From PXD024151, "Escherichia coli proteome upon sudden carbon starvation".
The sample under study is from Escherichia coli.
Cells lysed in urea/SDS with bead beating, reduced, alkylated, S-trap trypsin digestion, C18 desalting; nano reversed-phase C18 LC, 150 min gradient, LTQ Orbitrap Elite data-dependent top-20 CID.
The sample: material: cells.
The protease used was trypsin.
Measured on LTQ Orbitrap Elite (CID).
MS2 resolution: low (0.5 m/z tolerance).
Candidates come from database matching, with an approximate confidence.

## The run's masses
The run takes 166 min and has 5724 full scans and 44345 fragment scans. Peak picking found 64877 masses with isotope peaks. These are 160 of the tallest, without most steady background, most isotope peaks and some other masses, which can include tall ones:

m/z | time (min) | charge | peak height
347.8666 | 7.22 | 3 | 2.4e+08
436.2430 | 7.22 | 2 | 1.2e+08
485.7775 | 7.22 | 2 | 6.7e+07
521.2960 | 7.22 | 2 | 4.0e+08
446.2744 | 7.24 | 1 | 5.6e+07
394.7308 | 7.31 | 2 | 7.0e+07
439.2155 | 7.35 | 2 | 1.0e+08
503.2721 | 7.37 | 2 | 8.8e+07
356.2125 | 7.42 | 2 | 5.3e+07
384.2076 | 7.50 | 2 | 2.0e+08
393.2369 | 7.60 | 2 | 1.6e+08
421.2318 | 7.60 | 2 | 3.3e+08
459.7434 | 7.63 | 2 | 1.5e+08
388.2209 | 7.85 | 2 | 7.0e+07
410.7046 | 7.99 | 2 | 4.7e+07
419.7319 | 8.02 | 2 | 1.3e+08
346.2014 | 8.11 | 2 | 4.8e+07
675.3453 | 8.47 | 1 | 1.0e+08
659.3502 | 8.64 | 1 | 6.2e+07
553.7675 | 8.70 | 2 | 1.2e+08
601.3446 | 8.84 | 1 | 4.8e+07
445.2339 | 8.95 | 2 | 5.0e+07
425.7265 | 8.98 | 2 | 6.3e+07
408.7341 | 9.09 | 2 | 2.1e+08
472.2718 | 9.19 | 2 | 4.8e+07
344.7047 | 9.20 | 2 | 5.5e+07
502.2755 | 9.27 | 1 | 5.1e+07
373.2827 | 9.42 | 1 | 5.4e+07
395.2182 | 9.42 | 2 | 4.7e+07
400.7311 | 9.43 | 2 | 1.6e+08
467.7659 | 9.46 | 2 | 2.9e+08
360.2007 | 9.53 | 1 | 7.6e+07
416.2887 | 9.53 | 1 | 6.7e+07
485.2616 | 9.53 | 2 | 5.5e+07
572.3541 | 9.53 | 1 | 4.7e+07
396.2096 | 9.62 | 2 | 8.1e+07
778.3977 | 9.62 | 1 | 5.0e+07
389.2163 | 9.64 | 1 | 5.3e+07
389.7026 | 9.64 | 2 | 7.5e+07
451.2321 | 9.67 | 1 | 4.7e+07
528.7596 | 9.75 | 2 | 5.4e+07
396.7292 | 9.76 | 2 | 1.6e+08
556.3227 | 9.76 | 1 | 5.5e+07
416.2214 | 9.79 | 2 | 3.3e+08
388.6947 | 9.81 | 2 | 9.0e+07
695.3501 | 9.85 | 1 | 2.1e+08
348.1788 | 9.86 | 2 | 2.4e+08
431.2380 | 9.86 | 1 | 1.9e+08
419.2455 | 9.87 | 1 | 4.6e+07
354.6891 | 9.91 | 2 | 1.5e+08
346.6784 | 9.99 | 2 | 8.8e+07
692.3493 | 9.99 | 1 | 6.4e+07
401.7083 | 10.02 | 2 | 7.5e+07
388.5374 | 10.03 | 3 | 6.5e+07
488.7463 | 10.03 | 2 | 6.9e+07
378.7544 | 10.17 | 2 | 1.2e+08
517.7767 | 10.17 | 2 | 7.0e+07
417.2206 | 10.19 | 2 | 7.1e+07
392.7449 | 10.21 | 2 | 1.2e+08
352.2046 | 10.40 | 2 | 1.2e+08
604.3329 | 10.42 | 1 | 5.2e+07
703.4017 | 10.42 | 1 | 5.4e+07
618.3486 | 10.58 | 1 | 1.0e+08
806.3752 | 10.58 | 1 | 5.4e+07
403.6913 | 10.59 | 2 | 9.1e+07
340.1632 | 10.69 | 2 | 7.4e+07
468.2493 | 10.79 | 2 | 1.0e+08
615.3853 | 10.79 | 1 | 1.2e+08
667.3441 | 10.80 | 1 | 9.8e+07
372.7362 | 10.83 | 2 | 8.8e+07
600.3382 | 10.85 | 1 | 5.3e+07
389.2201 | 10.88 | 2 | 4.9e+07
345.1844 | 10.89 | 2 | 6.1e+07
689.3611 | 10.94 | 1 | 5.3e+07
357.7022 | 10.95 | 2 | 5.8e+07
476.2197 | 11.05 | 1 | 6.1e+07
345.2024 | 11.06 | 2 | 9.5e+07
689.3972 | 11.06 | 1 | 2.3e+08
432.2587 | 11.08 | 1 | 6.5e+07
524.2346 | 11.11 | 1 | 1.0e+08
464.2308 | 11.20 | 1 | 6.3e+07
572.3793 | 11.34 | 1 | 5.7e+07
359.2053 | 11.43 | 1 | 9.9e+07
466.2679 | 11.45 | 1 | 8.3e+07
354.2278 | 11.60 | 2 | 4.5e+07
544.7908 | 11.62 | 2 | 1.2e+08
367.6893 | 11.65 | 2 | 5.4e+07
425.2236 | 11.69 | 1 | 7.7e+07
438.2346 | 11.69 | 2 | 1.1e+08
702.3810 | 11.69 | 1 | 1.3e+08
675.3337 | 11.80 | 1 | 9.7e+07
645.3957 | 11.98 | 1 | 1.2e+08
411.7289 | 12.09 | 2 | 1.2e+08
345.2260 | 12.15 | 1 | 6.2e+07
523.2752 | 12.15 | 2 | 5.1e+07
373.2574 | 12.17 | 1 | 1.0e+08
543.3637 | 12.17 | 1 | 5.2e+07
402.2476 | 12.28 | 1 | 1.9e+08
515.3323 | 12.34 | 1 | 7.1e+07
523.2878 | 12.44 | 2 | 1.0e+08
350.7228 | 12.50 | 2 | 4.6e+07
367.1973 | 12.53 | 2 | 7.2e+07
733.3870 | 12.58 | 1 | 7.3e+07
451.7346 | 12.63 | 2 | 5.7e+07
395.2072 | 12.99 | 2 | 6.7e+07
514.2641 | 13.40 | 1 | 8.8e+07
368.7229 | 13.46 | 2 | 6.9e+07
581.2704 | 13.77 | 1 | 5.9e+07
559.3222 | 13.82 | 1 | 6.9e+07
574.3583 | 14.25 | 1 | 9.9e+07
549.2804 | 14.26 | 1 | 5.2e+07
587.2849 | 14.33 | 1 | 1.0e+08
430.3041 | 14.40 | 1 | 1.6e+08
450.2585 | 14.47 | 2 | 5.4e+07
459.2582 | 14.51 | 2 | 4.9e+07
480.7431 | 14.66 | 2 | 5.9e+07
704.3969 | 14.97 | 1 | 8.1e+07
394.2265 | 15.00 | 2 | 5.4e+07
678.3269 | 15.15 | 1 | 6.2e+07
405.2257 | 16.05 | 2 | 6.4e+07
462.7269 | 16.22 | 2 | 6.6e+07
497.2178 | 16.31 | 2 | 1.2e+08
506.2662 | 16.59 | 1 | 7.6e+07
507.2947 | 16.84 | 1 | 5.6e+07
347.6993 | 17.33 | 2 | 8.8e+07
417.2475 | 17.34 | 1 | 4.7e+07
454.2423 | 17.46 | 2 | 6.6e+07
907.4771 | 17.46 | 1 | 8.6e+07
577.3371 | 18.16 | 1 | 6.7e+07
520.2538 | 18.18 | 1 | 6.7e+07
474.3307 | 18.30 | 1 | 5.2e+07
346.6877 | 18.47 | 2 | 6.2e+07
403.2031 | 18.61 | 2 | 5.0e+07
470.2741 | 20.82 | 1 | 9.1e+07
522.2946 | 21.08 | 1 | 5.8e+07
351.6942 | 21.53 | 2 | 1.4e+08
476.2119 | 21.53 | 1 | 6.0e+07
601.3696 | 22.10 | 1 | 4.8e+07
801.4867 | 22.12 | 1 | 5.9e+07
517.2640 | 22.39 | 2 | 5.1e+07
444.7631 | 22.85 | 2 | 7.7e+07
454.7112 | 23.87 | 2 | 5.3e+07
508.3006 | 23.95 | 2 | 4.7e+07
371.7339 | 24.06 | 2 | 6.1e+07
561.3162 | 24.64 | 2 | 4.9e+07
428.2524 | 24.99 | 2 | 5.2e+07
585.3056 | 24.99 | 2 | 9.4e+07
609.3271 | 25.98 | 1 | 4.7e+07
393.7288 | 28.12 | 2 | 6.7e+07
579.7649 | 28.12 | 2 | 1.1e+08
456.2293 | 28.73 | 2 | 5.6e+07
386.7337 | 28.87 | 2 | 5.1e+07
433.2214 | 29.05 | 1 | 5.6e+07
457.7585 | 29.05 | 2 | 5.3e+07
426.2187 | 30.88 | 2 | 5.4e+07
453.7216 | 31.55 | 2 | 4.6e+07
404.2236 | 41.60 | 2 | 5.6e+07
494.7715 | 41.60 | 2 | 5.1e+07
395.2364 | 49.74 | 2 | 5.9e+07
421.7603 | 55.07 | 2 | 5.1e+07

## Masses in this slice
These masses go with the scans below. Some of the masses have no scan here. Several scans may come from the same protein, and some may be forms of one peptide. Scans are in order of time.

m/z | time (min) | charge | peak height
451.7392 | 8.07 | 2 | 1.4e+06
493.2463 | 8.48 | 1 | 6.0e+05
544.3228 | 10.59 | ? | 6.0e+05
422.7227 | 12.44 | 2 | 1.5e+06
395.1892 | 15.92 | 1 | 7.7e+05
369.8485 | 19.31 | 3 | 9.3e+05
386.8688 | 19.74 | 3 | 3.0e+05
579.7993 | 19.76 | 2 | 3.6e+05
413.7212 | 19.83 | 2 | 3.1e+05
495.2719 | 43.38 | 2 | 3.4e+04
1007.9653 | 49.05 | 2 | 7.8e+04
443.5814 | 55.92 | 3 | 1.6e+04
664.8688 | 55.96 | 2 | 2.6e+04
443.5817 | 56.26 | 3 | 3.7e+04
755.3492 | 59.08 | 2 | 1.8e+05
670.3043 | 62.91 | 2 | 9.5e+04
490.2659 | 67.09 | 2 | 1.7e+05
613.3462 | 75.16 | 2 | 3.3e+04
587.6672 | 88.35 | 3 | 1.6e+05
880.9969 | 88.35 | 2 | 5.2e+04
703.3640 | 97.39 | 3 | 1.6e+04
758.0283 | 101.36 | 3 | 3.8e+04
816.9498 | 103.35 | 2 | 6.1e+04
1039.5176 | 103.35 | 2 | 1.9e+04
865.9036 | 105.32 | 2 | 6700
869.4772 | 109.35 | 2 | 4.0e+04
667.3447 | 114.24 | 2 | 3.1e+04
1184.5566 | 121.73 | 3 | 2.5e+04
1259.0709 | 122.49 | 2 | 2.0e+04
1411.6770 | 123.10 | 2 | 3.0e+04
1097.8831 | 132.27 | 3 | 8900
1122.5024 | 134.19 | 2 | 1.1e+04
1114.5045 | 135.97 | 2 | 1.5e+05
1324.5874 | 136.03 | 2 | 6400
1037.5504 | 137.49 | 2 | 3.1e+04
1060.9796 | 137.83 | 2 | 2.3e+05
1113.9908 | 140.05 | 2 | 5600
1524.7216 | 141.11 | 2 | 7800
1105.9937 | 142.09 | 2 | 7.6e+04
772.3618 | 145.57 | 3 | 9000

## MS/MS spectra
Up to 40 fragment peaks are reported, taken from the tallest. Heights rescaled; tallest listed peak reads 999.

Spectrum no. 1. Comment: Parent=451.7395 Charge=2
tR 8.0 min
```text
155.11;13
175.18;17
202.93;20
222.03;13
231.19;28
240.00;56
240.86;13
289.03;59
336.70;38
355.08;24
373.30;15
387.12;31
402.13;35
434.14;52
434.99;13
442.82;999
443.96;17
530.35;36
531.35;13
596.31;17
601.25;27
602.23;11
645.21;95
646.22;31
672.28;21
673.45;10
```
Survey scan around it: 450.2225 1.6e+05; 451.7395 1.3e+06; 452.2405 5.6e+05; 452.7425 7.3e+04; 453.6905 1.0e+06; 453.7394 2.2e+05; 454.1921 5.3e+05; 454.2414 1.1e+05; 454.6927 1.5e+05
Peaks accounted for:
289.03  y2
402.13  y3
530.35  y4
645.21  y5
387.12  y6²⁺
240.00  b2-H2O
355.08  b3-H2O
442.82  precursor-H2O²⁺
531.35  y4 M+1
646.22  y5 M+1
Peptide call: EKDQINR, probability 0.99
Protein: Enterobactin synthase component E (entE, Q8XBV3)

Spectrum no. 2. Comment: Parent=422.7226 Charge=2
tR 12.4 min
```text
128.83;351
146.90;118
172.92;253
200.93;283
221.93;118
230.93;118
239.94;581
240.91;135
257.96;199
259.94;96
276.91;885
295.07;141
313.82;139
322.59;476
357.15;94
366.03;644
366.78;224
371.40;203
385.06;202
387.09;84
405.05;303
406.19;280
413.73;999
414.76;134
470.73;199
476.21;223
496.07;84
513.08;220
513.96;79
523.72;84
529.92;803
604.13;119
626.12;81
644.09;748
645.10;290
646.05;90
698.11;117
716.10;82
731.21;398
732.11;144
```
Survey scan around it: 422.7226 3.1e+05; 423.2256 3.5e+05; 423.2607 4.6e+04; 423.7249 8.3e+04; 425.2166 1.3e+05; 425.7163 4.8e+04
Peaks accounted for:
146.90  y1
385.06  y3
513.08  y4
644.09  y5
322.59  y5²⁺
731.21  y6
366.03  y6²⁺
200.93  b2
698.11  b6
496.07  y4-NH3
626.12  y5-H2O
172.92  a2
413.73  precursor-H2O²⁺
513.96  y4 M+1
645.10  y5 M+1
732.11  y6 M+1
Peptide call: LSMQTHK, probability 0.99
Protein: 7-carboxy-7-deazaguanine synthase (queE, P64555)

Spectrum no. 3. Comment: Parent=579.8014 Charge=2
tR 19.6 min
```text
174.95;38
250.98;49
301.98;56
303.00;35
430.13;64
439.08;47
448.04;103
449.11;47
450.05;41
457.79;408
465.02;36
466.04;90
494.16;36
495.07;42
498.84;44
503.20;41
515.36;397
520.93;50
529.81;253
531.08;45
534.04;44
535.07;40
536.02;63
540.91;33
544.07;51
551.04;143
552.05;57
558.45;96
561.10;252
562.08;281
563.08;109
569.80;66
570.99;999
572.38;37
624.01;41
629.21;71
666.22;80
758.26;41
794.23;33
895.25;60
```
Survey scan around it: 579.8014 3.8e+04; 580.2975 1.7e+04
Peaks accounted for:
174.95  y1
430.13  y4
558.45  y5
629.21  y6
758.26  y7
457.79  y8²⁺
515.36  y9²⁺
529.81  b4
895.25  b8-H2O
570.99  precursor-H2O²⁺
Peptide call: EDREAQLAAR, probability 0.99
Protein: Arginine--tRNA ligase (argS, Q8XCH2)

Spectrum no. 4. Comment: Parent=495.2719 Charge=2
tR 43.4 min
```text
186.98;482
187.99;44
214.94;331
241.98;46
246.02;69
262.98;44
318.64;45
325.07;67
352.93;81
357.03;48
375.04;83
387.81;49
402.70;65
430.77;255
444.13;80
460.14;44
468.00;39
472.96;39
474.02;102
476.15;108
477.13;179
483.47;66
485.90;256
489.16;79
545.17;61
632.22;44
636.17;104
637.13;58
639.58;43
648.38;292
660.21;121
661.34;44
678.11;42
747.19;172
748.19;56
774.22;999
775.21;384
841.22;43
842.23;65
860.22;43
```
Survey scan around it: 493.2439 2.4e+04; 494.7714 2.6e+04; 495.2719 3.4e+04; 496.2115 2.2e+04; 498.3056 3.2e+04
Peaks accounted for:
246.02  y2
375.04  y3
474.02  y4
545.17  y5
660.21  y6
774.22  y7
214.94  b2
842.23  b8
357.03  y3-H2O
186.98  a2
444.13  b4 or y8²⁺
485.90  precursor-H2O²⁺
661.34  y6 M+1
775.21  y7 M+1
Peptide call: TLNDAVEVK with an M+1 precursor, probability 0.90
Protein: Large ribosomal subunit protein uL6 (rplF, P0AG57)

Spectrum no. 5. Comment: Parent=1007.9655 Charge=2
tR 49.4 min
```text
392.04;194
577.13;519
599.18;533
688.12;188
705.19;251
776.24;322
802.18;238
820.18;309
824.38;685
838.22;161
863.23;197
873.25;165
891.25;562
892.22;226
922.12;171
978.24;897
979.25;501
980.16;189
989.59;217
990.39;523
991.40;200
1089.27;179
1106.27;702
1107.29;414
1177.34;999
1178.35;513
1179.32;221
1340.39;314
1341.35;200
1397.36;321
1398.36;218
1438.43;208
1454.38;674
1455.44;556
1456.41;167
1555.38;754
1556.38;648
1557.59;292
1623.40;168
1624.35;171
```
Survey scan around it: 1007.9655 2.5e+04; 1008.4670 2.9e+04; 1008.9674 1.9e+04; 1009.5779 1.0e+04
Peaks accounted for:
577.13  y5
705.19  y6
1438.43  b13
776.24  b14²⁺
688.12  y6-NH3
802.18  y8-NH3
Peptide call: (+42.01)-MSFNAKDMTQGGQIASMR, probability 0.90
Protein: Coupling protein TraD (traD, P09130)

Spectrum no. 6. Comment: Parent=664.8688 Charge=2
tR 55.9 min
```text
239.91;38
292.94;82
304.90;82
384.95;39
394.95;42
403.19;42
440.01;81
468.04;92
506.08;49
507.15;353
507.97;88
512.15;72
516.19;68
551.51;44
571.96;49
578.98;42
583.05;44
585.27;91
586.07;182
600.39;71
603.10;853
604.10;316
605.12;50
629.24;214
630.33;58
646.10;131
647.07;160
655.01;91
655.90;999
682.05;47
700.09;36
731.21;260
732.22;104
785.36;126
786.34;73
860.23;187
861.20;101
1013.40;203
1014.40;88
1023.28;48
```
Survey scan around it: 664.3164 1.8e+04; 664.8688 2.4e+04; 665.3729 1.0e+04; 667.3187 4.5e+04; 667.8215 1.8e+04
Peaks accounted for:
403.19  y3
629.24  y5
785.36  y7
1013.40  y9
507.15  y9²⁺
571.96  y10²⁺
600.39  y11²⁺
700.09  b7
394.95  b4-H2O
583.05  b6-H2O
682.05  b7-H2O
655.90  precursor-H2O²⁺
630.33  y5 M+1
786.34  y7 M+1
1014.40  y9 M+1
Peptide call: EGEPMGVIIQKK, probability 0.99
Protein: Arginine--tRNA ligase (argS, Q8XCH2)

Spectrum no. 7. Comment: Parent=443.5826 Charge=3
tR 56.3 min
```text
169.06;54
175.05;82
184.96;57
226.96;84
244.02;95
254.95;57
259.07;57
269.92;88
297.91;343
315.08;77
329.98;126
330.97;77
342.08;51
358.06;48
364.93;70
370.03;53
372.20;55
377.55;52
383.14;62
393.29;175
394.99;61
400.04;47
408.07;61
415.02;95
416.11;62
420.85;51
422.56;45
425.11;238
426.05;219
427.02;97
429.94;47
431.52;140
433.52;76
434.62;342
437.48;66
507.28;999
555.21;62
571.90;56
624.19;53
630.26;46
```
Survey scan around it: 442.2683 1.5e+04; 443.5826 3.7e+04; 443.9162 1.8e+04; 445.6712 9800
Peaks accounted for:
364.93  y6²⁺
393.29  y7²⁺
507.28  y9²⁺
571.90  y10²⁺
169.06  b2-H2O
Peptide call: EGEPMGVIIQKK, probability 0.99
Protein: Arginine--tRNA ligase (argS, Q8XCH2)

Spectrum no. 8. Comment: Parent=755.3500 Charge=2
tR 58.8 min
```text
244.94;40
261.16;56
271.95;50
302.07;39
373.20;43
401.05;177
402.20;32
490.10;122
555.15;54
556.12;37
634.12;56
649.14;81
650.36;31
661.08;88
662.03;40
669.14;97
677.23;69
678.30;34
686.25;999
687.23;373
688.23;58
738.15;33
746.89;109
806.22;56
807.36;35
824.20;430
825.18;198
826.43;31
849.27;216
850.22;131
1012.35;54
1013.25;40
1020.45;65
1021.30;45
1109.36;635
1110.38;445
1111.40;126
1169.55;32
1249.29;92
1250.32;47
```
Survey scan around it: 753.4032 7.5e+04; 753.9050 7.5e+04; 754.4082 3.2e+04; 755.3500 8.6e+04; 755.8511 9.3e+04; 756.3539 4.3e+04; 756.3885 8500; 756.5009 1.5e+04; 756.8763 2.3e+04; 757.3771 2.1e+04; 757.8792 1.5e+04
Peaks accounted for:
261.16  y2
490.10  y4
686.25  y6
849.27  y7
1012.35  y8
1109.36  y9
555.15  y9²⁺
677.23  y11²⁺
271.95  b3
401.05  b4
661.08  b6
824.20  b7
1020.45  b9
1249.29  b11
669.14  y6-NH3
806.22  b7-H2O
373.20  a4
402.20  b4 M+1
662.03  b6 M+1
687.23  y6 M+1
807.36  b7-H2O M+1
825.18  b7 M+1
850.22  y7 M+1
1013.25  y8 M+1
1021.30  b9 M+1
1110.38  y9 M+1
1250.32  b11 M+1
Peptide call: VGDEPYYPVNDNK, probability 0.99
Protein: UDP-galactopyranose mutase (glf, P37747)

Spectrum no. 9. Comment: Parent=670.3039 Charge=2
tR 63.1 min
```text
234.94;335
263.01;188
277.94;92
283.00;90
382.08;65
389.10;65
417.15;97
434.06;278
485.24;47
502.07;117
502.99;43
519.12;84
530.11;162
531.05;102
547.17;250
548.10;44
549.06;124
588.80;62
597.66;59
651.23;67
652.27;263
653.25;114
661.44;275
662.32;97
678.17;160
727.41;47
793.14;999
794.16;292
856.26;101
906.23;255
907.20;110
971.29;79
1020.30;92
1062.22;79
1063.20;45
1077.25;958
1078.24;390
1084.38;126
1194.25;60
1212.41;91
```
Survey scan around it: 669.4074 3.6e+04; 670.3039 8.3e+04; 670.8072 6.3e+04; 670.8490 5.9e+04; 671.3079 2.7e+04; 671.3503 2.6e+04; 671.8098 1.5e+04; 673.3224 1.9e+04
Peaks accounted for:
277.94  y2
549.06  y5
678.17  y6
793.14  y7
1020.30  y9
1077.25  y10
588.80  y11²⁺
263.01  b2
547.17  b5
1062.22  b10
530.11  b5-NH3
234.94  a2
519.12  a5
417.15  y4-NH3 or b4-NH3
434.06  y4 or b4
906.23  y8 or b8
661.44  precursor-H2O²⁺
548.10  b5 M+1
794.16  y7 M+1
1063.20  b10 M+1
1078.24  y10 M+1
Peptide call: YVGNIDEDGVCR, probability 0.99
Protein: Bifunctional aspartokinase/homoserine dehydrogenase 1 (thrA, P00561)

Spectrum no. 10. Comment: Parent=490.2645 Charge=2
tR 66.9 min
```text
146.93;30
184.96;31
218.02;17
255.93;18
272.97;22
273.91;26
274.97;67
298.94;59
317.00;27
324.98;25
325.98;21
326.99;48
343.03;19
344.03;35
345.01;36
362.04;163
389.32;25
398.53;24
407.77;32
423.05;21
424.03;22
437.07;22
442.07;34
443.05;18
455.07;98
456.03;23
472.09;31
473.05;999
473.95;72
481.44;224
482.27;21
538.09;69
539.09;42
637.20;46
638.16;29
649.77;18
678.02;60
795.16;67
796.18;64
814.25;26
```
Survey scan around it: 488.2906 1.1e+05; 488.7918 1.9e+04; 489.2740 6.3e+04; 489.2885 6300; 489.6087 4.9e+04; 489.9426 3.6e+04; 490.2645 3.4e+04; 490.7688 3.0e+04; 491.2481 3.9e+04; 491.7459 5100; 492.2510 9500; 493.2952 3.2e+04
Peaks accounted for:
423.05  y3
538.09  y4
637.20  y5
795.16  y7
184.96  b2
343.03  b4
442.07  b5
814.25  b8
324.98  b4-H2O
424.03  b5-H2O
481.44  precursor-H2O²⁺
Peptide call: LASAVDTRF, probability 0.98
Protein: Phospho-2-dehydro-3-deoxyheptonate aldolase, Trp-sensitive (aroH, P00887)

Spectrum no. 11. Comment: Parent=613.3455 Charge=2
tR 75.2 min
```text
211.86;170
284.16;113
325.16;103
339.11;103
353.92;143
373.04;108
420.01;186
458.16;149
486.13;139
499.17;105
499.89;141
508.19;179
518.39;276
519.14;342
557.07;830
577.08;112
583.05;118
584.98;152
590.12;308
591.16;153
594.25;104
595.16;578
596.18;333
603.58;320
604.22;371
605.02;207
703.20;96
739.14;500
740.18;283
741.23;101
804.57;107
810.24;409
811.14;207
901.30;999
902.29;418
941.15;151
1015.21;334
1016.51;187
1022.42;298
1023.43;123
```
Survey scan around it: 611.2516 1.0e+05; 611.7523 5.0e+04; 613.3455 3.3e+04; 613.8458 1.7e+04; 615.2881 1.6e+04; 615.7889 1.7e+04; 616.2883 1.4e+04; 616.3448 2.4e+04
Peaks accounted for:
420.01  y4
519.14  y5
590.12  y6
703.20  y7
901.30  y9
1015.21  y10
508.19  y10²⁺
557.07  y11²⁺
325.16  b3
1022.42  b10
604.22  precursor-H2O²⁺
591.16  y6 M+1
902.29  y9 M+1
1023.43  b10 M+1
Peptide call: LPNPTLAVTDGK, probability 0.99
Protein: Protein YecM (yecM, P52007)

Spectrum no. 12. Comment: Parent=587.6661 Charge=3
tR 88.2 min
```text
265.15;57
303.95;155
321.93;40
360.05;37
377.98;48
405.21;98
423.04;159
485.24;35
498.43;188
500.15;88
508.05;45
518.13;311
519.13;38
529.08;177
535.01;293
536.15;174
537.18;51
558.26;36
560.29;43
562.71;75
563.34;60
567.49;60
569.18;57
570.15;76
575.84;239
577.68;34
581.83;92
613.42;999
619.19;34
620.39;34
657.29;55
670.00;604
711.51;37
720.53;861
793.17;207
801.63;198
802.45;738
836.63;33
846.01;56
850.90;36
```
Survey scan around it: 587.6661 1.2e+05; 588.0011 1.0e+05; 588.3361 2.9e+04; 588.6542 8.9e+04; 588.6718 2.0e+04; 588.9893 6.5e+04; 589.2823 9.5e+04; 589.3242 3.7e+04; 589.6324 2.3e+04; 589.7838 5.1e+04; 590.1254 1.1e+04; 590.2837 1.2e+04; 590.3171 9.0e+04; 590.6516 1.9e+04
Peaks accounted for:
485.24  y4
657.29  y6
498.43  y9²⁺
562.71  y10²⁺
613.42  y11²⁺
670.00  y12²⁺
720.53  y13²⁺
802.45  y14²⁺
535.01  y14³⁺
321.93  b3
423.04  b4
529.08  y14-H2O³⁺
303.95  b3-H2O
405.21  b4-H2O
518.13  b5-H2O
619.19  b6-H2O
581.83  precursor-H2O³⁺
519.13  b5-H2O M+1
Peptide call: ASYTLTEPQLTAPLKK, probability 0.99
Protein: D-alanyl-D-alanine carboxypeptidase DacC (dacC, P08506)

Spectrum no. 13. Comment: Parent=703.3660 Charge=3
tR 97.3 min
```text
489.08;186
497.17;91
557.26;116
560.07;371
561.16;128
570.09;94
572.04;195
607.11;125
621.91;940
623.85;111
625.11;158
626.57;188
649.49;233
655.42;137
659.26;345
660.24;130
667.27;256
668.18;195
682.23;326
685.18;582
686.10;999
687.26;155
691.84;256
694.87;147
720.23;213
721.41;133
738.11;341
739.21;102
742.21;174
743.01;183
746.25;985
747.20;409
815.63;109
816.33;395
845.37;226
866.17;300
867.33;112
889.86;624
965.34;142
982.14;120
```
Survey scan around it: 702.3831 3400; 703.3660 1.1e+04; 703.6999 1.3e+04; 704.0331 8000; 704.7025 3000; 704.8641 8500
Peaks accounted for:
489.08  y4
560.07  y5
659.26  y6
746.25  y7
845.37  y8
621.91  y12²⁺
686.10  y13²⁺
742.21  y14²⁺
816.33  y15²⁺
889.86  y16²⁺
625.11  b6
738.11  b7
866.17  b8
682.23  b13²⁺
607.11  b6-H2O
720.23  b7-H2O
561.16  y5 M+1
660.24  y6 M+1
739.21  b7 M+1
747.20  y7 M+1
867.33  b8 M+1
Peptide call: GSSVM(+15.99)FLKPGDQVSVADLNK, probability 0.99
Protein: D-alanyl-D-alanine carboxypeptidase DacC (dacC, P08506)

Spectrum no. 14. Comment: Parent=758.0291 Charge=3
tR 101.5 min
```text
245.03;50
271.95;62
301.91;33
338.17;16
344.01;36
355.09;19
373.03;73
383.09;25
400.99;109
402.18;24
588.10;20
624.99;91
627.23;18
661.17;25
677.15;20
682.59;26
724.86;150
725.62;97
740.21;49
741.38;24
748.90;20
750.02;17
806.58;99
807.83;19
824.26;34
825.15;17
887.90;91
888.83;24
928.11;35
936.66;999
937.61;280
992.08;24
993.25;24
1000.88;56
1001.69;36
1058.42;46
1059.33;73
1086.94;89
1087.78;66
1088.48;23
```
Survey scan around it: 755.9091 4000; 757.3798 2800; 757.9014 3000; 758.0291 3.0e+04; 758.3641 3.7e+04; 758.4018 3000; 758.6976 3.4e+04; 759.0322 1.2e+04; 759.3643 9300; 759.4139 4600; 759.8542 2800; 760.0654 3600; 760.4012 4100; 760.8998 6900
Compared with scan 8, the neutral mass is about 762.38 Da heavier. Recurring here: that scan's b3, b4, b6 and b7. Shifted by that mass, divided by the ion's charge: scan 8's y9²⁺ to 936.66 (y15²⁺ here), y11²⁺ to 1058.42 (y17²⁺ here).
Peaks accounted for:
724.86  y12²⁺
806.58  y13²⁺
887.90  y14²⁺
936.66  y15²⁺
1000.88  y16²⁺
1058.42  y17²⁺
1086.94  y18²⁺
271.95  b3
400.99  b4
661.17  b6
824.26  b7
383.09  b4-H2O
373.03  a4
624.99  b11²⁺ or y15³⁺
402.18  b4 M+1
825.15  b7 M+1
Peptide call: VGDEPYYPVNDNKNMELFK, probability 0.90
Protein: UDP-galactopyranose mutase (glf, P37747)

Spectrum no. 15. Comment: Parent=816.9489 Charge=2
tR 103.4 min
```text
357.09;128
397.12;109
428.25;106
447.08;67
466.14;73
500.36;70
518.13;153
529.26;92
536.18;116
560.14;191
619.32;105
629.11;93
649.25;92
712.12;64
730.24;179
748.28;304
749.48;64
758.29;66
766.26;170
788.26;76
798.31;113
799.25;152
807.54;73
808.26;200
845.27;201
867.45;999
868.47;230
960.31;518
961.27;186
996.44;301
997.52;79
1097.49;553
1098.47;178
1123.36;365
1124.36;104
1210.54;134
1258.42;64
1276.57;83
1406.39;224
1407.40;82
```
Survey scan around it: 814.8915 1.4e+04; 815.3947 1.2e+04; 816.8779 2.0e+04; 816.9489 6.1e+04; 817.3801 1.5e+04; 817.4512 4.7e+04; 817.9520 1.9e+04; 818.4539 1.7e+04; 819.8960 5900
Peaks accounted for:
357.09  y3
428.25  y4
529.26  y5
867.45  y8
996.44  y9
1097.49  y10
1210.54  y11
536.18  b5
766.26  b7
1276.57  b12
518.13  b5-H2O
619.32  b6-H2O
748.28  b7-H2O
845.27  b8-H2O
1258.42  b12-H2O
749.48  b7-H2O M+1
868.47  y8 M+1
997.52  y9 M+1
1098.47  y10 M+1
Peptide call: ASYTLTEPQLTAPLK, probability 0.99
Protein: D-alanyl-D-alanine carboxypeptidase DacC (dacC, P08506)

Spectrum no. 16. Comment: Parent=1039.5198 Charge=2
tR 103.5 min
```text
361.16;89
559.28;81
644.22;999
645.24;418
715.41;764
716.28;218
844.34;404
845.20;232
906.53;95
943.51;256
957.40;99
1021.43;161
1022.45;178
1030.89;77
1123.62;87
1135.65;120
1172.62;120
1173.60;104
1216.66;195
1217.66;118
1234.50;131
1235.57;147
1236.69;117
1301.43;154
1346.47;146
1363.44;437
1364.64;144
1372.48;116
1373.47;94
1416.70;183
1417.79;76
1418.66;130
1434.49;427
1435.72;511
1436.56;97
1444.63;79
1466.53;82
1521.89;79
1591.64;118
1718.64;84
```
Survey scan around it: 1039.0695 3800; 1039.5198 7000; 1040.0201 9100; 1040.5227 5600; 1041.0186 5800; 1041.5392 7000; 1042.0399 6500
Peaks accounted for:
361.16  y3
644.22  y6
715.41  y7
844.34  y8
943.51  y9
1172.62  y11
1301.43  y12
1372.48  y13
906.53  b9
1135.65  b11
1234.50  b12
1363.44  b13
1434.49  b14
1216.66  b12-H2O
1346.47  b13-NH3
1416.70  b14-H2O
645.24  y6 M+1
716.28  y7 M+1
845.20  y8 M+1
1173.60  y11 M+1
1217.66  b12-H2O M+1
1373.47  y13 M+1
1417.79  b14-H2O M+1
Peptide call: FAPTAFAAEQTVEAPSVDAR, probability 0.90
Protein: D-alanyl-D-alanine carboxypeptidase DacC (dacC, P08506)

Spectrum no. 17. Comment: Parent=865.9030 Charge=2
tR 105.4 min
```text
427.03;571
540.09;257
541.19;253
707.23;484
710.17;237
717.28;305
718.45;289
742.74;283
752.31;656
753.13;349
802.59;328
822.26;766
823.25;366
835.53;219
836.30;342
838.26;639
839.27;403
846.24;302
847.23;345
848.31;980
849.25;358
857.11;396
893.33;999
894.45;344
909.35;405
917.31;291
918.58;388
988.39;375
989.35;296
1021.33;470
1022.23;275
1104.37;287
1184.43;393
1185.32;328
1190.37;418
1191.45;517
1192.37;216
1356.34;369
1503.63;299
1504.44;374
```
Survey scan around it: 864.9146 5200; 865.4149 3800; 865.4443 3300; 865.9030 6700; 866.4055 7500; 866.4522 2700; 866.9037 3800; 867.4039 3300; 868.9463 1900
Peaks accounted for:
707.23  y7
822.26  y8
893.33  y9
1021.33  y10
1184.43  y11
1356.34  y13
1503.63  y14
752.31  y14²⁺
710.17  b6
838.26  b7
909.35  b8
857.11  precursor-H2O²⁺
823.25  y8 M+1
839.27  b7 M+1
894.45  y9 M+1
1022.23  y10 M+1
1185.32  y11 M+1
Peptide call: VQFGDYQAN(+0.98)GMMAVAK, probability 0.90
Protein: Arginine--tRNA ligase (argS, Q8XCH2)

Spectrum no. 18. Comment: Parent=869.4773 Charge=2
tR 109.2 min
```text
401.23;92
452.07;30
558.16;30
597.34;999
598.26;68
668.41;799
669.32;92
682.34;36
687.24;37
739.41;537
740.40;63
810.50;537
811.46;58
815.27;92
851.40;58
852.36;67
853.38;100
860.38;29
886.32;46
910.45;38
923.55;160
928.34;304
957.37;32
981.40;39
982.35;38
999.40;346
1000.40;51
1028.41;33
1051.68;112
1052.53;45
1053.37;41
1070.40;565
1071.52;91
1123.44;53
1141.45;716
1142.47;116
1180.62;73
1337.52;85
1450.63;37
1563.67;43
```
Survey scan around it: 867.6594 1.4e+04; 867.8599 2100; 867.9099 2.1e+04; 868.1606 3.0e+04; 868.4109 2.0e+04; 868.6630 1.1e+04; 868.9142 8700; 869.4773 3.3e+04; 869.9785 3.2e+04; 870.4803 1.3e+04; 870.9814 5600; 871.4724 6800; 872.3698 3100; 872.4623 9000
Peaks accounted for:
401.23  y3
597.34  y5
668.41  y6
739.41  y7
810.50  y8
923.55  y9
1051.68  y10
1180.62  y11
558.16  b5
687.24  b6
815.27  b7
928.34  b8
999.40  b9
1070.40  b10
1141.45  b11
1337.52  b13
1450.63  b14
1563.67  b15
910.45  b8-H2O
981.40  b9-H2O
1123.44  b11-H2O
860.38  precursor-H2O²⁺
598.26  y5 M+1
669.32  y6 M+1
740.40  y7 M+1
811.46  y8 M+1
1000.40  b9 M+1
1071.52  b10 M+1
1142.47  b11 M+1
Peptide call: AEIDEEQLAAAPVIIR, probability 0.99
Protein: Arginine--tRNA ligase (argS, Q8XCH2)

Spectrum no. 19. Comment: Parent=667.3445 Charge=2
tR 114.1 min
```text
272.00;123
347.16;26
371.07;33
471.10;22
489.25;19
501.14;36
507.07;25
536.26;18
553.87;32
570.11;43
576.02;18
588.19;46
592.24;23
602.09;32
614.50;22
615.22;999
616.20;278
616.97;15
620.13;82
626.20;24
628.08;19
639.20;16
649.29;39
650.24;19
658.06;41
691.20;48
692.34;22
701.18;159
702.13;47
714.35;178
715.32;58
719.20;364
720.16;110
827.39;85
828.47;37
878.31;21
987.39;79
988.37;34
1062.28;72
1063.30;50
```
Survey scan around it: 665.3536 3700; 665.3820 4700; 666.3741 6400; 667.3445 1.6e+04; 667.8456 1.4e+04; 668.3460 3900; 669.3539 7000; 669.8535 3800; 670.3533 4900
Peaks accounted for:
272.00  y2
371.07  y3
615.22  y5
714.35  y6
827.39  y7
987.39  y8
507.07  b5
620.13  b6
719.20  b7
1062.28  b10
501.14  y4-NH3
602.09  b6-H2O
701.18  b7-H2O
691.20  a7
616.20  y5 M+1
702.13  b7-H2O M+1
715.32  y6 M+1
720.16  b7 M+1
828.47  y7 M+1
988.37  y8 M+1
1063.30  b10 M+1
Peptide call: MSGAC(+57.02)LVPFVPR, probability 0.99
Protein: Lipid A biosynthesis lauroyltransferase (lpxL, P0ACV1)

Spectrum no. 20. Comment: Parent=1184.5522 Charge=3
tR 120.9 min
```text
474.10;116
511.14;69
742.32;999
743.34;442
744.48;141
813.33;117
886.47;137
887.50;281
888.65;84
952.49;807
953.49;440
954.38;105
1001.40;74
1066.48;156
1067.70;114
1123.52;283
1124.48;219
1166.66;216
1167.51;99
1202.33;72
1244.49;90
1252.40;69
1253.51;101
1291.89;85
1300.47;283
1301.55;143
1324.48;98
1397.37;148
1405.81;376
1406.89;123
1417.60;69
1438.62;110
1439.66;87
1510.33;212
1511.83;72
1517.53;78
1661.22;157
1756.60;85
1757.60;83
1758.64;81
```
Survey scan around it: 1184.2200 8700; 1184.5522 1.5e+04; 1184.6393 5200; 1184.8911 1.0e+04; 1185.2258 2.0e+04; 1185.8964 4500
Peaks accounted for:
742.32  y7
952.49  y9
1124.48  y11
1253.51  y12
1324.48  y13
813.33  b7
1756.60  b15
1300.47  b23²⁺
1405.81  b25²⁺
1661.22  b30²⁺
743.34  y7 M+1
953.49  y9 M+1
1757.60  b15 M+1
Peptide call: IIHTQGYPMC(+57.02)PDDEVWVADAEGN(+0.98)PLPQGEVGR, probability 0.70; else other, probability 0.30
Protein: Enterobactin synthase component E (entE, Q8XBV3), if the peptide is right

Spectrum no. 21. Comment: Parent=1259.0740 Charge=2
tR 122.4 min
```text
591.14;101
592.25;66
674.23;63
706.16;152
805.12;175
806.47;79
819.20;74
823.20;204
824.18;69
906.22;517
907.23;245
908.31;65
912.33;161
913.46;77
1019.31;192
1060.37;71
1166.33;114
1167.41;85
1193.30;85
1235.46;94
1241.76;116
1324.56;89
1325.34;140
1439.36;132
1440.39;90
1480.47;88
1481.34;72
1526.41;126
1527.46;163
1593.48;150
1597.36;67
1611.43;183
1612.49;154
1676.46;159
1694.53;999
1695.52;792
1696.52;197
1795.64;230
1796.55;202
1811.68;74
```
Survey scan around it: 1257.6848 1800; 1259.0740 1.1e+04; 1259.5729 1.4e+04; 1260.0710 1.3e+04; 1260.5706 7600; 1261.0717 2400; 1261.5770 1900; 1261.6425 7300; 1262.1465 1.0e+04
Peaks accounted for:
706.16  y6
819.20  y7
906.22  y8
1019.31  y9
1166.33  y10
1324.56  y12
1439.36  y13
1526.41  y14
1597.36  y15
1694.53  y16
1795.64  y17
823.20  b7
1193.30  b11
1611.43  b15
1811.68  b17
1676.46  y16-H2O
805.12  b7-H2O
1060.37  b10-H2O
1480.47  b14-H2O
1593.48  b15-H2O
591.14  b5 or y5
824.18  b7 M+1
907.23  y8 M+1
1167.41  y10 M+1
1440.39  y13 M+1
1481.34  b14-H2O M+1
1612.49  b15 M+1
1695.52  y16 M+1
1796.55  y17 M+1
Peptide call: LVMSC(+57.02)MTPASDGTFISIDDEEAK, probability 0.99
Protein: NADH-quinone oxidoreductase subunit G (nuoG, P33602)

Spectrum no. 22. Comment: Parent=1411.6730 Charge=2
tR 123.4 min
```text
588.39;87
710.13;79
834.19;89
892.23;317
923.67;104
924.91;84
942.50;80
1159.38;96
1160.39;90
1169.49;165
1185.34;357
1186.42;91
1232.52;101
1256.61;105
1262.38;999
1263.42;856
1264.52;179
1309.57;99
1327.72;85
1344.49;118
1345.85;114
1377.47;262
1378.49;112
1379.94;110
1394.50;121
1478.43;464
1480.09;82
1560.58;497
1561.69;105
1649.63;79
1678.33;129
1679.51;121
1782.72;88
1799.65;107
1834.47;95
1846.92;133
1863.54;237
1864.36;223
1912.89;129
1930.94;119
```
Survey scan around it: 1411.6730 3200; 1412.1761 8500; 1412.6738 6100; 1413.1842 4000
Peaks accounted for:
892.23  y7
1262.38  y10
1377.47  y11
1478.43  y12
1863.54  y16
1169.49  y20²⁺
1344.49  b13
1560.58  b15
1799.65  b17-H2O
1263.42  y10 M+1
1378.49  y11 M+1
1561.69  b15 M+1
1864.36  y16 M+1
Peptide call: IVGSQPLTYGQSITDPC(+57.02)LGWEDTER, probability 0.90
Protein: Phospho-2-dehydro-3-deoxyheptonate aldolase, Trp-sensitive (aroH, P00887)

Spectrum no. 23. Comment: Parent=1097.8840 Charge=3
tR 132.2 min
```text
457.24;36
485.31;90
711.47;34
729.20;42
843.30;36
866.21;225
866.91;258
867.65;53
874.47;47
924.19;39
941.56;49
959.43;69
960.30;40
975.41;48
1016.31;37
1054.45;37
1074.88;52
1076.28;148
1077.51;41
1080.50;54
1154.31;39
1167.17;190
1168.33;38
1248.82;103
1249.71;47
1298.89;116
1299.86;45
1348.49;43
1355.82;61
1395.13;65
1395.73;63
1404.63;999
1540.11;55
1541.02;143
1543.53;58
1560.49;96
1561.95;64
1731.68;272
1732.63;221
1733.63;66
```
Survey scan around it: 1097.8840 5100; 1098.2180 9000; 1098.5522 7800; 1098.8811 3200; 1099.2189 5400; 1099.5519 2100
Relative to scan 22, the neutral mass is about 469.30 Da heavier. The peaks in common include that scan's b15. Shifted by that mass, divided by the ion's charge: scan 22's y10 to 1731.68 (y14 here), y20²⁺ to 1404.63 (y24²⁺ here).
Peaks accounted for:
874.47  y7
1731.68  y14
866.91  y14²⁺
924.19  y15²⁺
1074.88  y18²⁺
1167.17  y20²⁺
1248.82  y21²⁺
1298.89  y22²⁺
1355.82  y23²⁺
1404.63  y24²⁺
1540.11  y27²⁺
485.31  b5
959.43  b9
1016.31  b10
1560.49  b15
1395.13  y24-H2O²⁺
941.56  b9-H2O
457.24  a5
960.30  b9 M+1
1732.63  y14 M+1
Peptide call: IVGSQPLTYGQSITDPC(+57.02)LGWEDTERLVEK, probability 0.90
Protein: Phospho-2-dehydro-3-deoxyheptonate aldolase, Trp-sensitive (aroH, P00887)

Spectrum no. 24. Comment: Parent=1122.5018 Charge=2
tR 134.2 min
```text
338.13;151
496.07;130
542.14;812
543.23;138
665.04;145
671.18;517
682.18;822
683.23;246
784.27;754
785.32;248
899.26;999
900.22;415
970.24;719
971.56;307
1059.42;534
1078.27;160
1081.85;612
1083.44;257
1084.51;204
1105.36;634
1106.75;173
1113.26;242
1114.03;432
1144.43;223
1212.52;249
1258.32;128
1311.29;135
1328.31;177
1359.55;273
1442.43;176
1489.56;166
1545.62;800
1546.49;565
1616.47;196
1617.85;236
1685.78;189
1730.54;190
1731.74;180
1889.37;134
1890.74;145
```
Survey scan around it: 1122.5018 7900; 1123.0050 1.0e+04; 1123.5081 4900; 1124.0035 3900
Peaks accounted for:
338.13  y2
542.14  y4
671.18  y5
784.27  y6
899.26  y7
970.24  y8
1083.44  y9
1212.52  y10
1359.55  y11
1545.62  y13
1616.47  y14
1730.54  y15
496.07  b4-H2O
682.18  b6-NH3
1144.43  b10-NH3
1328.31  b12-NH3
1442.43  b13-H2O
1113.26  precursor-H2O²⁺
543.23  y4 M+1
683.23  b6-NH3 M+1
785.32  y6 M+1
900.22  y7 M+1
1084.51  y9 M+1
1546.49  y13 M+1
1731.74  y15 M+1
Peptide call: QQQENAGEM(+15.99)ELADLEGFYR, probability 0.99
Protein: Arginine--tRNA ligase (argS, Q8XCH2)

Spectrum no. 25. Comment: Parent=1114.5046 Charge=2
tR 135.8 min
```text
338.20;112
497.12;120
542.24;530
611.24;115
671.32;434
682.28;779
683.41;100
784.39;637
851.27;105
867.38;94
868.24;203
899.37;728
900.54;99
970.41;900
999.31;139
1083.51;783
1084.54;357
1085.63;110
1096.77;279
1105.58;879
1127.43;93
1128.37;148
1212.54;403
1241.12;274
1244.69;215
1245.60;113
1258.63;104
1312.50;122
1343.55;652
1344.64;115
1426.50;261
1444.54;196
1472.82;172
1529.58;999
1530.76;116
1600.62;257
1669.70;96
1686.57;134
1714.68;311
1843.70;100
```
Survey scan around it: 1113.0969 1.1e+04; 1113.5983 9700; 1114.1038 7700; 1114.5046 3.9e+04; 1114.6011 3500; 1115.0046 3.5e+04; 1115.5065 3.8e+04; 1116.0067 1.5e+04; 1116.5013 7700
Against scan 24, the neutral mass is about 15.99 Da lighter. Shared peaks include that scan's y2, y4, y5, y6, y7, y8, y9 and y10. Shifted by that mass: that scan's y11 to 1343.55, y13 to 1529.58, y14 to 1600.62, y15 to 1714.68.
Peaks accounted for:
338.20  y2
542.24  y4
671.32  y5
784.39  y6
899.37  y7
970.41  y8
1083.51  y9
1212.54  y10
1343.55  y11
1529.58  y13
1600.62  y14
1714.68  y15
1843.70  y16
1258.63  b11
1444.54  b13
1686.57  b15
497.12  b4-NH3
611.24  b5-NH3
682.28  b6-NH3
867.38  b8-H2O
868.24  b8-NH3
999.31  b9-NH3
1127.43  b10-H2O
1128.37  b10-NH3
1312.50  b12-NH3
1426.50  b13-H2O
1669.70  b15-NH3
1105.58  precursor-H2O²⁺
683.41  b6-NH3 M+1
900.54  y7 M+1
1084.54  y9 M+1
1344.64  y11 M+1
1530.76  y13 M+1
Peptide call: QQQENAGEMELADLEGFYR, probability 0.99
Protein: Arginine--tRNA ligase (argS, Q8XCH2)

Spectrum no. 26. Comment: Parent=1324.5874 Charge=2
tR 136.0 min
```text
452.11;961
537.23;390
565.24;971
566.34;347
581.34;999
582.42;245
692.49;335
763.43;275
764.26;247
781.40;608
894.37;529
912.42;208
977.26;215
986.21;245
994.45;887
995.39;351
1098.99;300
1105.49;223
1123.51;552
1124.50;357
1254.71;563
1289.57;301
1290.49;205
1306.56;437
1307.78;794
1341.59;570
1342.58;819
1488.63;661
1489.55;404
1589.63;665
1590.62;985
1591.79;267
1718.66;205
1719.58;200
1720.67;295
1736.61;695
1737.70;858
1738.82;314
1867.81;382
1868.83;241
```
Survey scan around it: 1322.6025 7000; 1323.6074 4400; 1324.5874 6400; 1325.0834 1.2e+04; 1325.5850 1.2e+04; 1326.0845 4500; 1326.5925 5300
Peaks accounted for:
581.34  y5
994.45  y9
1123.51  y10
1254.71  y11
1341.59  y12
1488.63  y13
1589.63  y14
1736.61  y15
1867.81  y16
1098.99  y19²⁺
452.11  b4
565.24  b5
781.40  b7
912.42  b8
1105.49  y10-H2O
1718.66  y15-H2O
763.43  b7-H2O
894.37  b8-H2O
1289.57  b11-H2O
537.23  a5
566.34  b5 M+1
582.42  y5 M+1
995.39  y9 M+1
1124.50  y10 M+1
1489.55  y13 M+1
1719.58  y15-H2O M+1
1737.70  y15 M+1
1868.83  y16 M+1
Peptide call: (-17.03)-QPQDIDTMFTFSMEGNNQPTAHR, probability 0.99
Protein: NADH-quinone oxidoreductase subunit G (nuoG, P33602)

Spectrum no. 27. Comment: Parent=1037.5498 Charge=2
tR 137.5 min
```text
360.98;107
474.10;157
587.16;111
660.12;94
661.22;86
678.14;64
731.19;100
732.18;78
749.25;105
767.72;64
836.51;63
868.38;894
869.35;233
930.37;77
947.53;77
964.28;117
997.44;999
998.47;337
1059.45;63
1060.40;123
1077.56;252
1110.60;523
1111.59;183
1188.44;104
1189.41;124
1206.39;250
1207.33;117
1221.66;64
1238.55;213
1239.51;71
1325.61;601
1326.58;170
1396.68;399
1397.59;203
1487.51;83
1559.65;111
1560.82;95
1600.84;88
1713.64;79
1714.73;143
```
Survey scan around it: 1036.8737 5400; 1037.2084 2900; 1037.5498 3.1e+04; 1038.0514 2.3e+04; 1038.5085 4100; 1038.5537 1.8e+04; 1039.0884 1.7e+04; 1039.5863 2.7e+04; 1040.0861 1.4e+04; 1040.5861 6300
Peaks accounted for:
360.98  y3
474.10  y4
587.16  y5
868.38  y8
997.44  y9
1110.60  y10
1238.55  y11
1325.61  y12
1396.68  y13
1559.65  y14
678.14  b6
749.25  b7
964.28  b9
1077.56  b10
1206.39  b11
1487.51  b14
1600.84  b15
1713.64  b16
1221.66  y11-NH3
660.12  b6-H2O
731.19  b7-H2O
1059.45  b10-H2O
1060.40  b10-NH3
1188.44  b11-H2O
1189.41  b11-NH3
869.35  y8 M+1
998.47  y9 M+1
1111.59  y10 M+1
1207.33  b11 M+1
1239.51  y11 M+1
1326.58  y12 M+1
1397.59  y13 M+1
1560.82  y14 M+1
Peptide call: SELNAYASQIEPALLIADR, probability 0.99
Protein: Enterobactin synthase component E (entE, Q8XBV3)

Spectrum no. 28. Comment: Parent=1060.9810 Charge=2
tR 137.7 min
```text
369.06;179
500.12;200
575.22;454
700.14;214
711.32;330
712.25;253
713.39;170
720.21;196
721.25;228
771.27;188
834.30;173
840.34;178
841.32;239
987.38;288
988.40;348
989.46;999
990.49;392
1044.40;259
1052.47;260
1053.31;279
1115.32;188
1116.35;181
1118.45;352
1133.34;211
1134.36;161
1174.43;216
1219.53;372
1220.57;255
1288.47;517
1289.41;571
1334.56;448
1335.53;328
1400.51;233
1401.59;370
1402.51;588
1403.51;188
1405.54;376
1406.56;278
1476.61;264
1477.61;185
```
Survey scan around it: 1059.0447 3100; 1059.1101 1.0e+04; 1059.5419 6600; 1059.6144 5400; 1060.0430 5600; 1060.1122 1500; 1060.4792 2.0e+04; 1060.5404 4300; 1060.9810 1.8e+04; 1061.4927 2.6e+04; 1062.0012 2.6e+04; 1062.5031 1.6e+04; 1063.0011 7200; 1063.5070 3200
Peaks accounted for:
575.22  y4
989.46  y8
1118.45  y9
1219.53  y10
1334.56  y11
1405.54  y12
1476.61  y13
369.06  b3
1115.32  b10-NH3
990.49  y8 M+1
1220.57  y10 M+1
1335.53  y11 M+1
1406.56  y12 M+1
1477.61  y13 M+1
Peptide call: (-17.03)-QQEM(+15.99)EAADTEPFAVWLEK, probability 0.90
Protein: Glutamate--cysteine ligase (gshA, Q8X900)

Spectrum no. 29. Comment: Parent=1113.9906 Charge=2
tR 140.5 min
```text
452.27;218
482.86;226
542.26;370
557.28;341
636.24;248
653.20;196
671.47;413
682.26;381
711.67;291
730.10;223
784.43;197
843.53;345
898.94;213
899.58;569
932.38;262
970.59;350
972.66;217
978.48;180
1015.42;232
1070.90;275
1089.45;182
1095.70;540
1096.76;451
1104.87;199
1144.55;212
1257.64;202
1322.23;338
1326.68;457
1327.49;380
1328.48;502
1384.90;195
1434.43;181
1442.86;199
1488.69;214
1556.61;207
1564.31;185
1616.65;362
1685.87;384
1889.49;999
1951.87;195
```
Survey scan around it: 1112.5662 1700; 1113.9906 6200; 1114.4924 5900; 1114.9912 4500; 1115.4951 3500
Compared with scan 24, the neutral mass is about 17.02 Da lighter. The peaks in common include scan 24's y4, y5, y6, y7, y8 and y14.
Peaks accounted for:
542.26  y4
671.47  y5
784.43  y6
899.58  y7
970.59  y8
1488.69  y12
1616.65  y14
682.26  b6
1015.42  b9
1144.55  b10
1257.64  b11
1328.48  b12
1556.61  b14
1685.87  b15
653.20  y5-H2O
1104.87  precursor-H2O²⁺
Peptide call: (-17.03)-QQQENAGEM(+15.99)ELADLEGFYR, probability 0.99
Protein: Arginine--tRNA ligase (argS, Q8XCH2)

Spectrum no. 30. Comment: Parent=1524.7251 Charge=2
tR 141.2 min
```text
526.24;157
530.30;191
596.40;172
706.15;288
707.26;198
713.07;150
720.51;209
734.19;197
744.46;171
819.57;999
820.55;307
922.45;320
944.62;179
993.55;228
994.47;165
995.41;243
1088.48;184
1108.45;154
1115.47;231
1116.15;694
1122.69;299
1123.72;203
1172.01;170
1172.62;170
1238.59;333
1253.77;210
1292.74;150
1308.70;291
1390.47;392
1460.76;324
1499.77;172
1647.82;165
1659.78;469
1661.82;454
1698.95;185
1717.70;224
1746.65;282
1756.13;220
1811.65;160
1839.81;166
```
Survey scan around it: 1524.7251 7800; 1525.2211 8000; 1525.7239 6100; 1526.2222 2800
Peaks accounted for:
720.51  y6
922.45  y8
1122.69  y10
1659.78  y15
1746.65  y16
1115.47  y20²⁺
1172.01  y21²⁺
706.15  b6
819.57  b7
1811.65  b16
995.41  b9-H2O
820.55  b7 M+1
1123.72  y10 M+1
Peptide call: GYQLIMLPPEC(+57.02)SPPLDDAETTAAWMNK, probability 0.90
Protein: Lipid A biosynthesis lauroyltransferase (lpxL, P0ACV1)

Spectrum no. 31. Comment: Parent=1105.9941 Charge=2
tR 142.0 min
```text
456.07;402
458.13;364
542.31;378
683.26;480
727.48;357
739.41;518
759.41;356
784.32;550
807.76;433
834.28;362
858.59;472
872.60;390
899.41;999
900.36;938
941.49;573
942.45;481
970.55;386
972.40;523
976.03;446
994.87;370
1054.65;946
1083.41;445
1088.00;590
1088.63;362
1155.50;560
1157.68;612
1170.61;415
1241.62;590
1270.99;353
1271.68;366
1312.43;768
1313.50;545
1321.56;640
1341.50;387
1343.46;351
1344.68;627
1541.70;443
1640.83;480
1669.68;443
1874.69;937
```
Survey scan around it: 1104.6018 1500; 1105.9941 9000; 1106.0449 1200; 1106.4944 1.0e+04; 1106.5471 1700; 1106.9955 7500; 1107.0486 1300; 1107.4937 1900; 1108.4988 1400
Relative to scan 29, this peptide measures about 15.99 Da lighter. Shared peaks include that scan's y4, y6, y7 and y8. Shifted by that mass: that scan's b11 to 1241.62, b12 to 1312.43, b15 to 1669.68.
Peaks accounted for:
542.31  y4
784.32  y6
899.41  y7
970.55  y8
1083.41  y9
1343.46  y11
739.41  b7
1241.62  b11
1312.43  b12
1669.68  b15
1313.50  b12 M+1
Peptide call: (-17.03)-QQQENAGEMELADLEGFYR, probability 0.90
Protein: Arginine--tRNA ligase (argS, Q8XCH2)

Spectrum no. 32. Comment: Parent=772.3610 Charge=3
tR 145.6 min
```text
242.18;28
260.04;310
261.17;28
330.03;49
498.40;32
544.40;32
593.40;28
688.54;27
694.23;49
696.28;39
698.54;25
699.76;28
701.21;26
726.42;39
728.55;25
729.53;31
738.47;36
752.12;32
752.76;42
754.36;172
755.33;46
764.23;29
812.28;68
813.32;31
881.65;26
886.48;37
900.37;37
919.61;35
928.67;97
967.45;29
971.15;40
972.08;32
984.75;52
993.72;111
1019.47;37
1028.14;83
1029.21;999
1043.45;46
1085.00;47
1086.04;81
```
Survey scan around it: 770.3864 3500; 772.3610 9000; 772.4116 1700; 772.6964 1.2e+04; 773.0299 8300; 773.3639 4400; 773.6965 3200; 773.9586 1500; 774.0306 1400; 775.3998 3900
Peaks accounted for: no assignments
Peptide call: unassigned

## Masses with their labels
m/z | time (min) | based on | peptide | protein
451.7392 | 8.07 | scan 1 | EKDQINR | entE
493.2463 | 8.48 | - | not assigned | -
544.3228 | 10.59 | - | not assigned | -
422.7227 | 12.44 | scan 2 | LSMQTHK | queE
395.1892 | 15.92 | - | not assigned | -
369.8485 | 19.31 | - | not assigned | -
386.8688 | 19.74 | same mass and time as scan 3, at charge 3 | EDREAQLAAR | argS
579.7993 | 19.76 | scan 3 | EDREAQLAAR | argS
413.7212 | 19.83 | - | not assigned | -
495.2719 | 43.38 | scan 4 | TLNDAVEVK with an M+1 precursor | rplF
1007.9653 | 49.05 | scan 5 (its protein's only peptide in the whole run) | (+42.01)-MSFNAKDMTQGGQIASMR | traD (rests on one peptide)
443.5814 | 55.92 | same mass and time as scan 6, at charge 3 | EGEPMGVIIQKK | argS
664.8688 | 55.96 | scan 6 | EGEPMGVIIQKK | argS
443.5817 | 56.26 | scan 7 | EGEPMGVIIQKK | argS
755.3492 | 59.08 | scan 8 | VGDEPYYPVNDNK | glf
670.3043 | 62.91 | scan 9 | YVGNIDEDGVCR | thrA
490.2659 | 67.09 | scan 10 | LASAVDTRF | aroH
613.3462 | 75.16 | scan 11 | LPNPTLAVTDGK | yecM
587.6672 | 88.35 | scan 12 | ASYTLTEPQLTAPLKK | dacC
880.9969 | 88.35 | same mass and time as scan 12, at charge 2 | ASYTLTEPQLTAPLKK | dacC
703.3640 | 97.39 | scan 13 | GSSVM(+15.99)FLKPGDQVSVADLNK | dacC
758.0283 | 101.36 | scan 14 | VGDEPYYPVNDNKNMELFK | glf
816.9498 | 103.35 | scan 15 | ASYTLTEPQLTAPLK | dacC
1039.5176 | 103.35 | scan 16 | FAPTAFAAEQTVEAPSVDAR | dacC
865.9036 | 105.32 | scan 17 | VQFGDYQAN(+0.98)GMMAVAK | argS
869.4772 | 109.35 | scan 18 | AEIDEEQLAAAPVIIR | argS
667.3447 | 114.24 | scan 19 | MSGAC(+57.02)LVPFVPR | lpxL
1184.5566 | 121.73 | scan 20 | IIHTQGYPMC(+57.02)PDDEVWVADAEGN(+0.98)PLPQGEVGR (uncertain) | entE, if the peptide is right
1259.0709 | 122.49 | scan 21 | LVMSC(+57.02)MTPASDGTFISIDDEEAK | nuoG
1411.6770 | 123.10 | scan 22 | IVGSQPLTYGQSITDPC(+57.02)LGWEDTER | aroH
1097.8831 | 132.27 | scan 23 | IVGSQPLTYGQSITDPC(+57.02)LGWEDTERLVEK | aroH
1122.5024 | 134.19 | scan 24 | QQQENAGEM(+15.99)ELADLEGFYR | argS
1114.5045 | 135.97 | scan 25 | QQQENAGEMELADLEGFYR | argS
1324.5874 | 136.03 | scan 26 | (-17.03)-QPQDIDTMFTFSMEGNNQPTAHR | nuoG
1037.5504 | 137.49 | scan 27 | SELNAYASQIEPALLIADR | entE
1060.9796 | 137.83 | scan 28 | (-17.03)-QQEM(+15.99)EAADTEPFAVWLEK | gshA
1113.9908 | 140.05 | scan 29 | (-17.03)-QQQENAGEM(+15.99)ELADLEGFYR | argS
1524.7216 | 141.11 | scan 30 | GYQLIMLPPEC(+57.02)SPPLDDAETTAAWMNK | lpxL
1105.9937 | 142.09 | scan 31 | (-17.03)-QQQENAGEMELADLEGFYR | argS
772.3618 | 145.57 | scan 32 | not assigned | -

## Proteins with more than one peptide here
- Scans 1 and 27: 2 peptides of Enterobactin synthase component E (entE, Q8XBV3). These scans cover residues 110-128 and 431-437 of its 536 residues. Scan 20 may belong here too.
- Scans 3, 6, 7, 17, 18, 24, 25, 29 and 31: 5 peptides of Arginine--tRNA ligase (argS, Q8XCH2). These scans cover residues 34-49, 176-194, 296-307 and 474-499 of its 577 residues.
- Scans 8 and 14: 2 peptides of UDP-galactopyranose mutase (glf, P37747). These scans cover residues 305-323 of its 367 residues.
- Scans 10, 22 and 23: 3 peptides of Phospho-2-dehydro-3-deoxyheptonate aldolase, Trp-sensitive (aroH, P00887). These scans cover residues 311-348 of its 348 residues.
- Scans 12, 13, 15 and 16: 4 peptides of D-alanyl-D-alanine carboxypeptidase DacC (dacC, P08506). These scans cover residues 21-40, 107-126 and 332-347 of its 400 residues.
- Scans 19 and 30: 2 peptides of Lipid A biosynthesis lauroyltransferase (lpxL, P0ACV1). These scans cover residues 231-242 and 249-275 of its 306 residues.
- Scans 21 and 26: 2 peptides of NADH-quinone oxidoreductase subunit G (nuoG, P33602). These scans cover residues 63-85 and 726-748 of its 908 residues.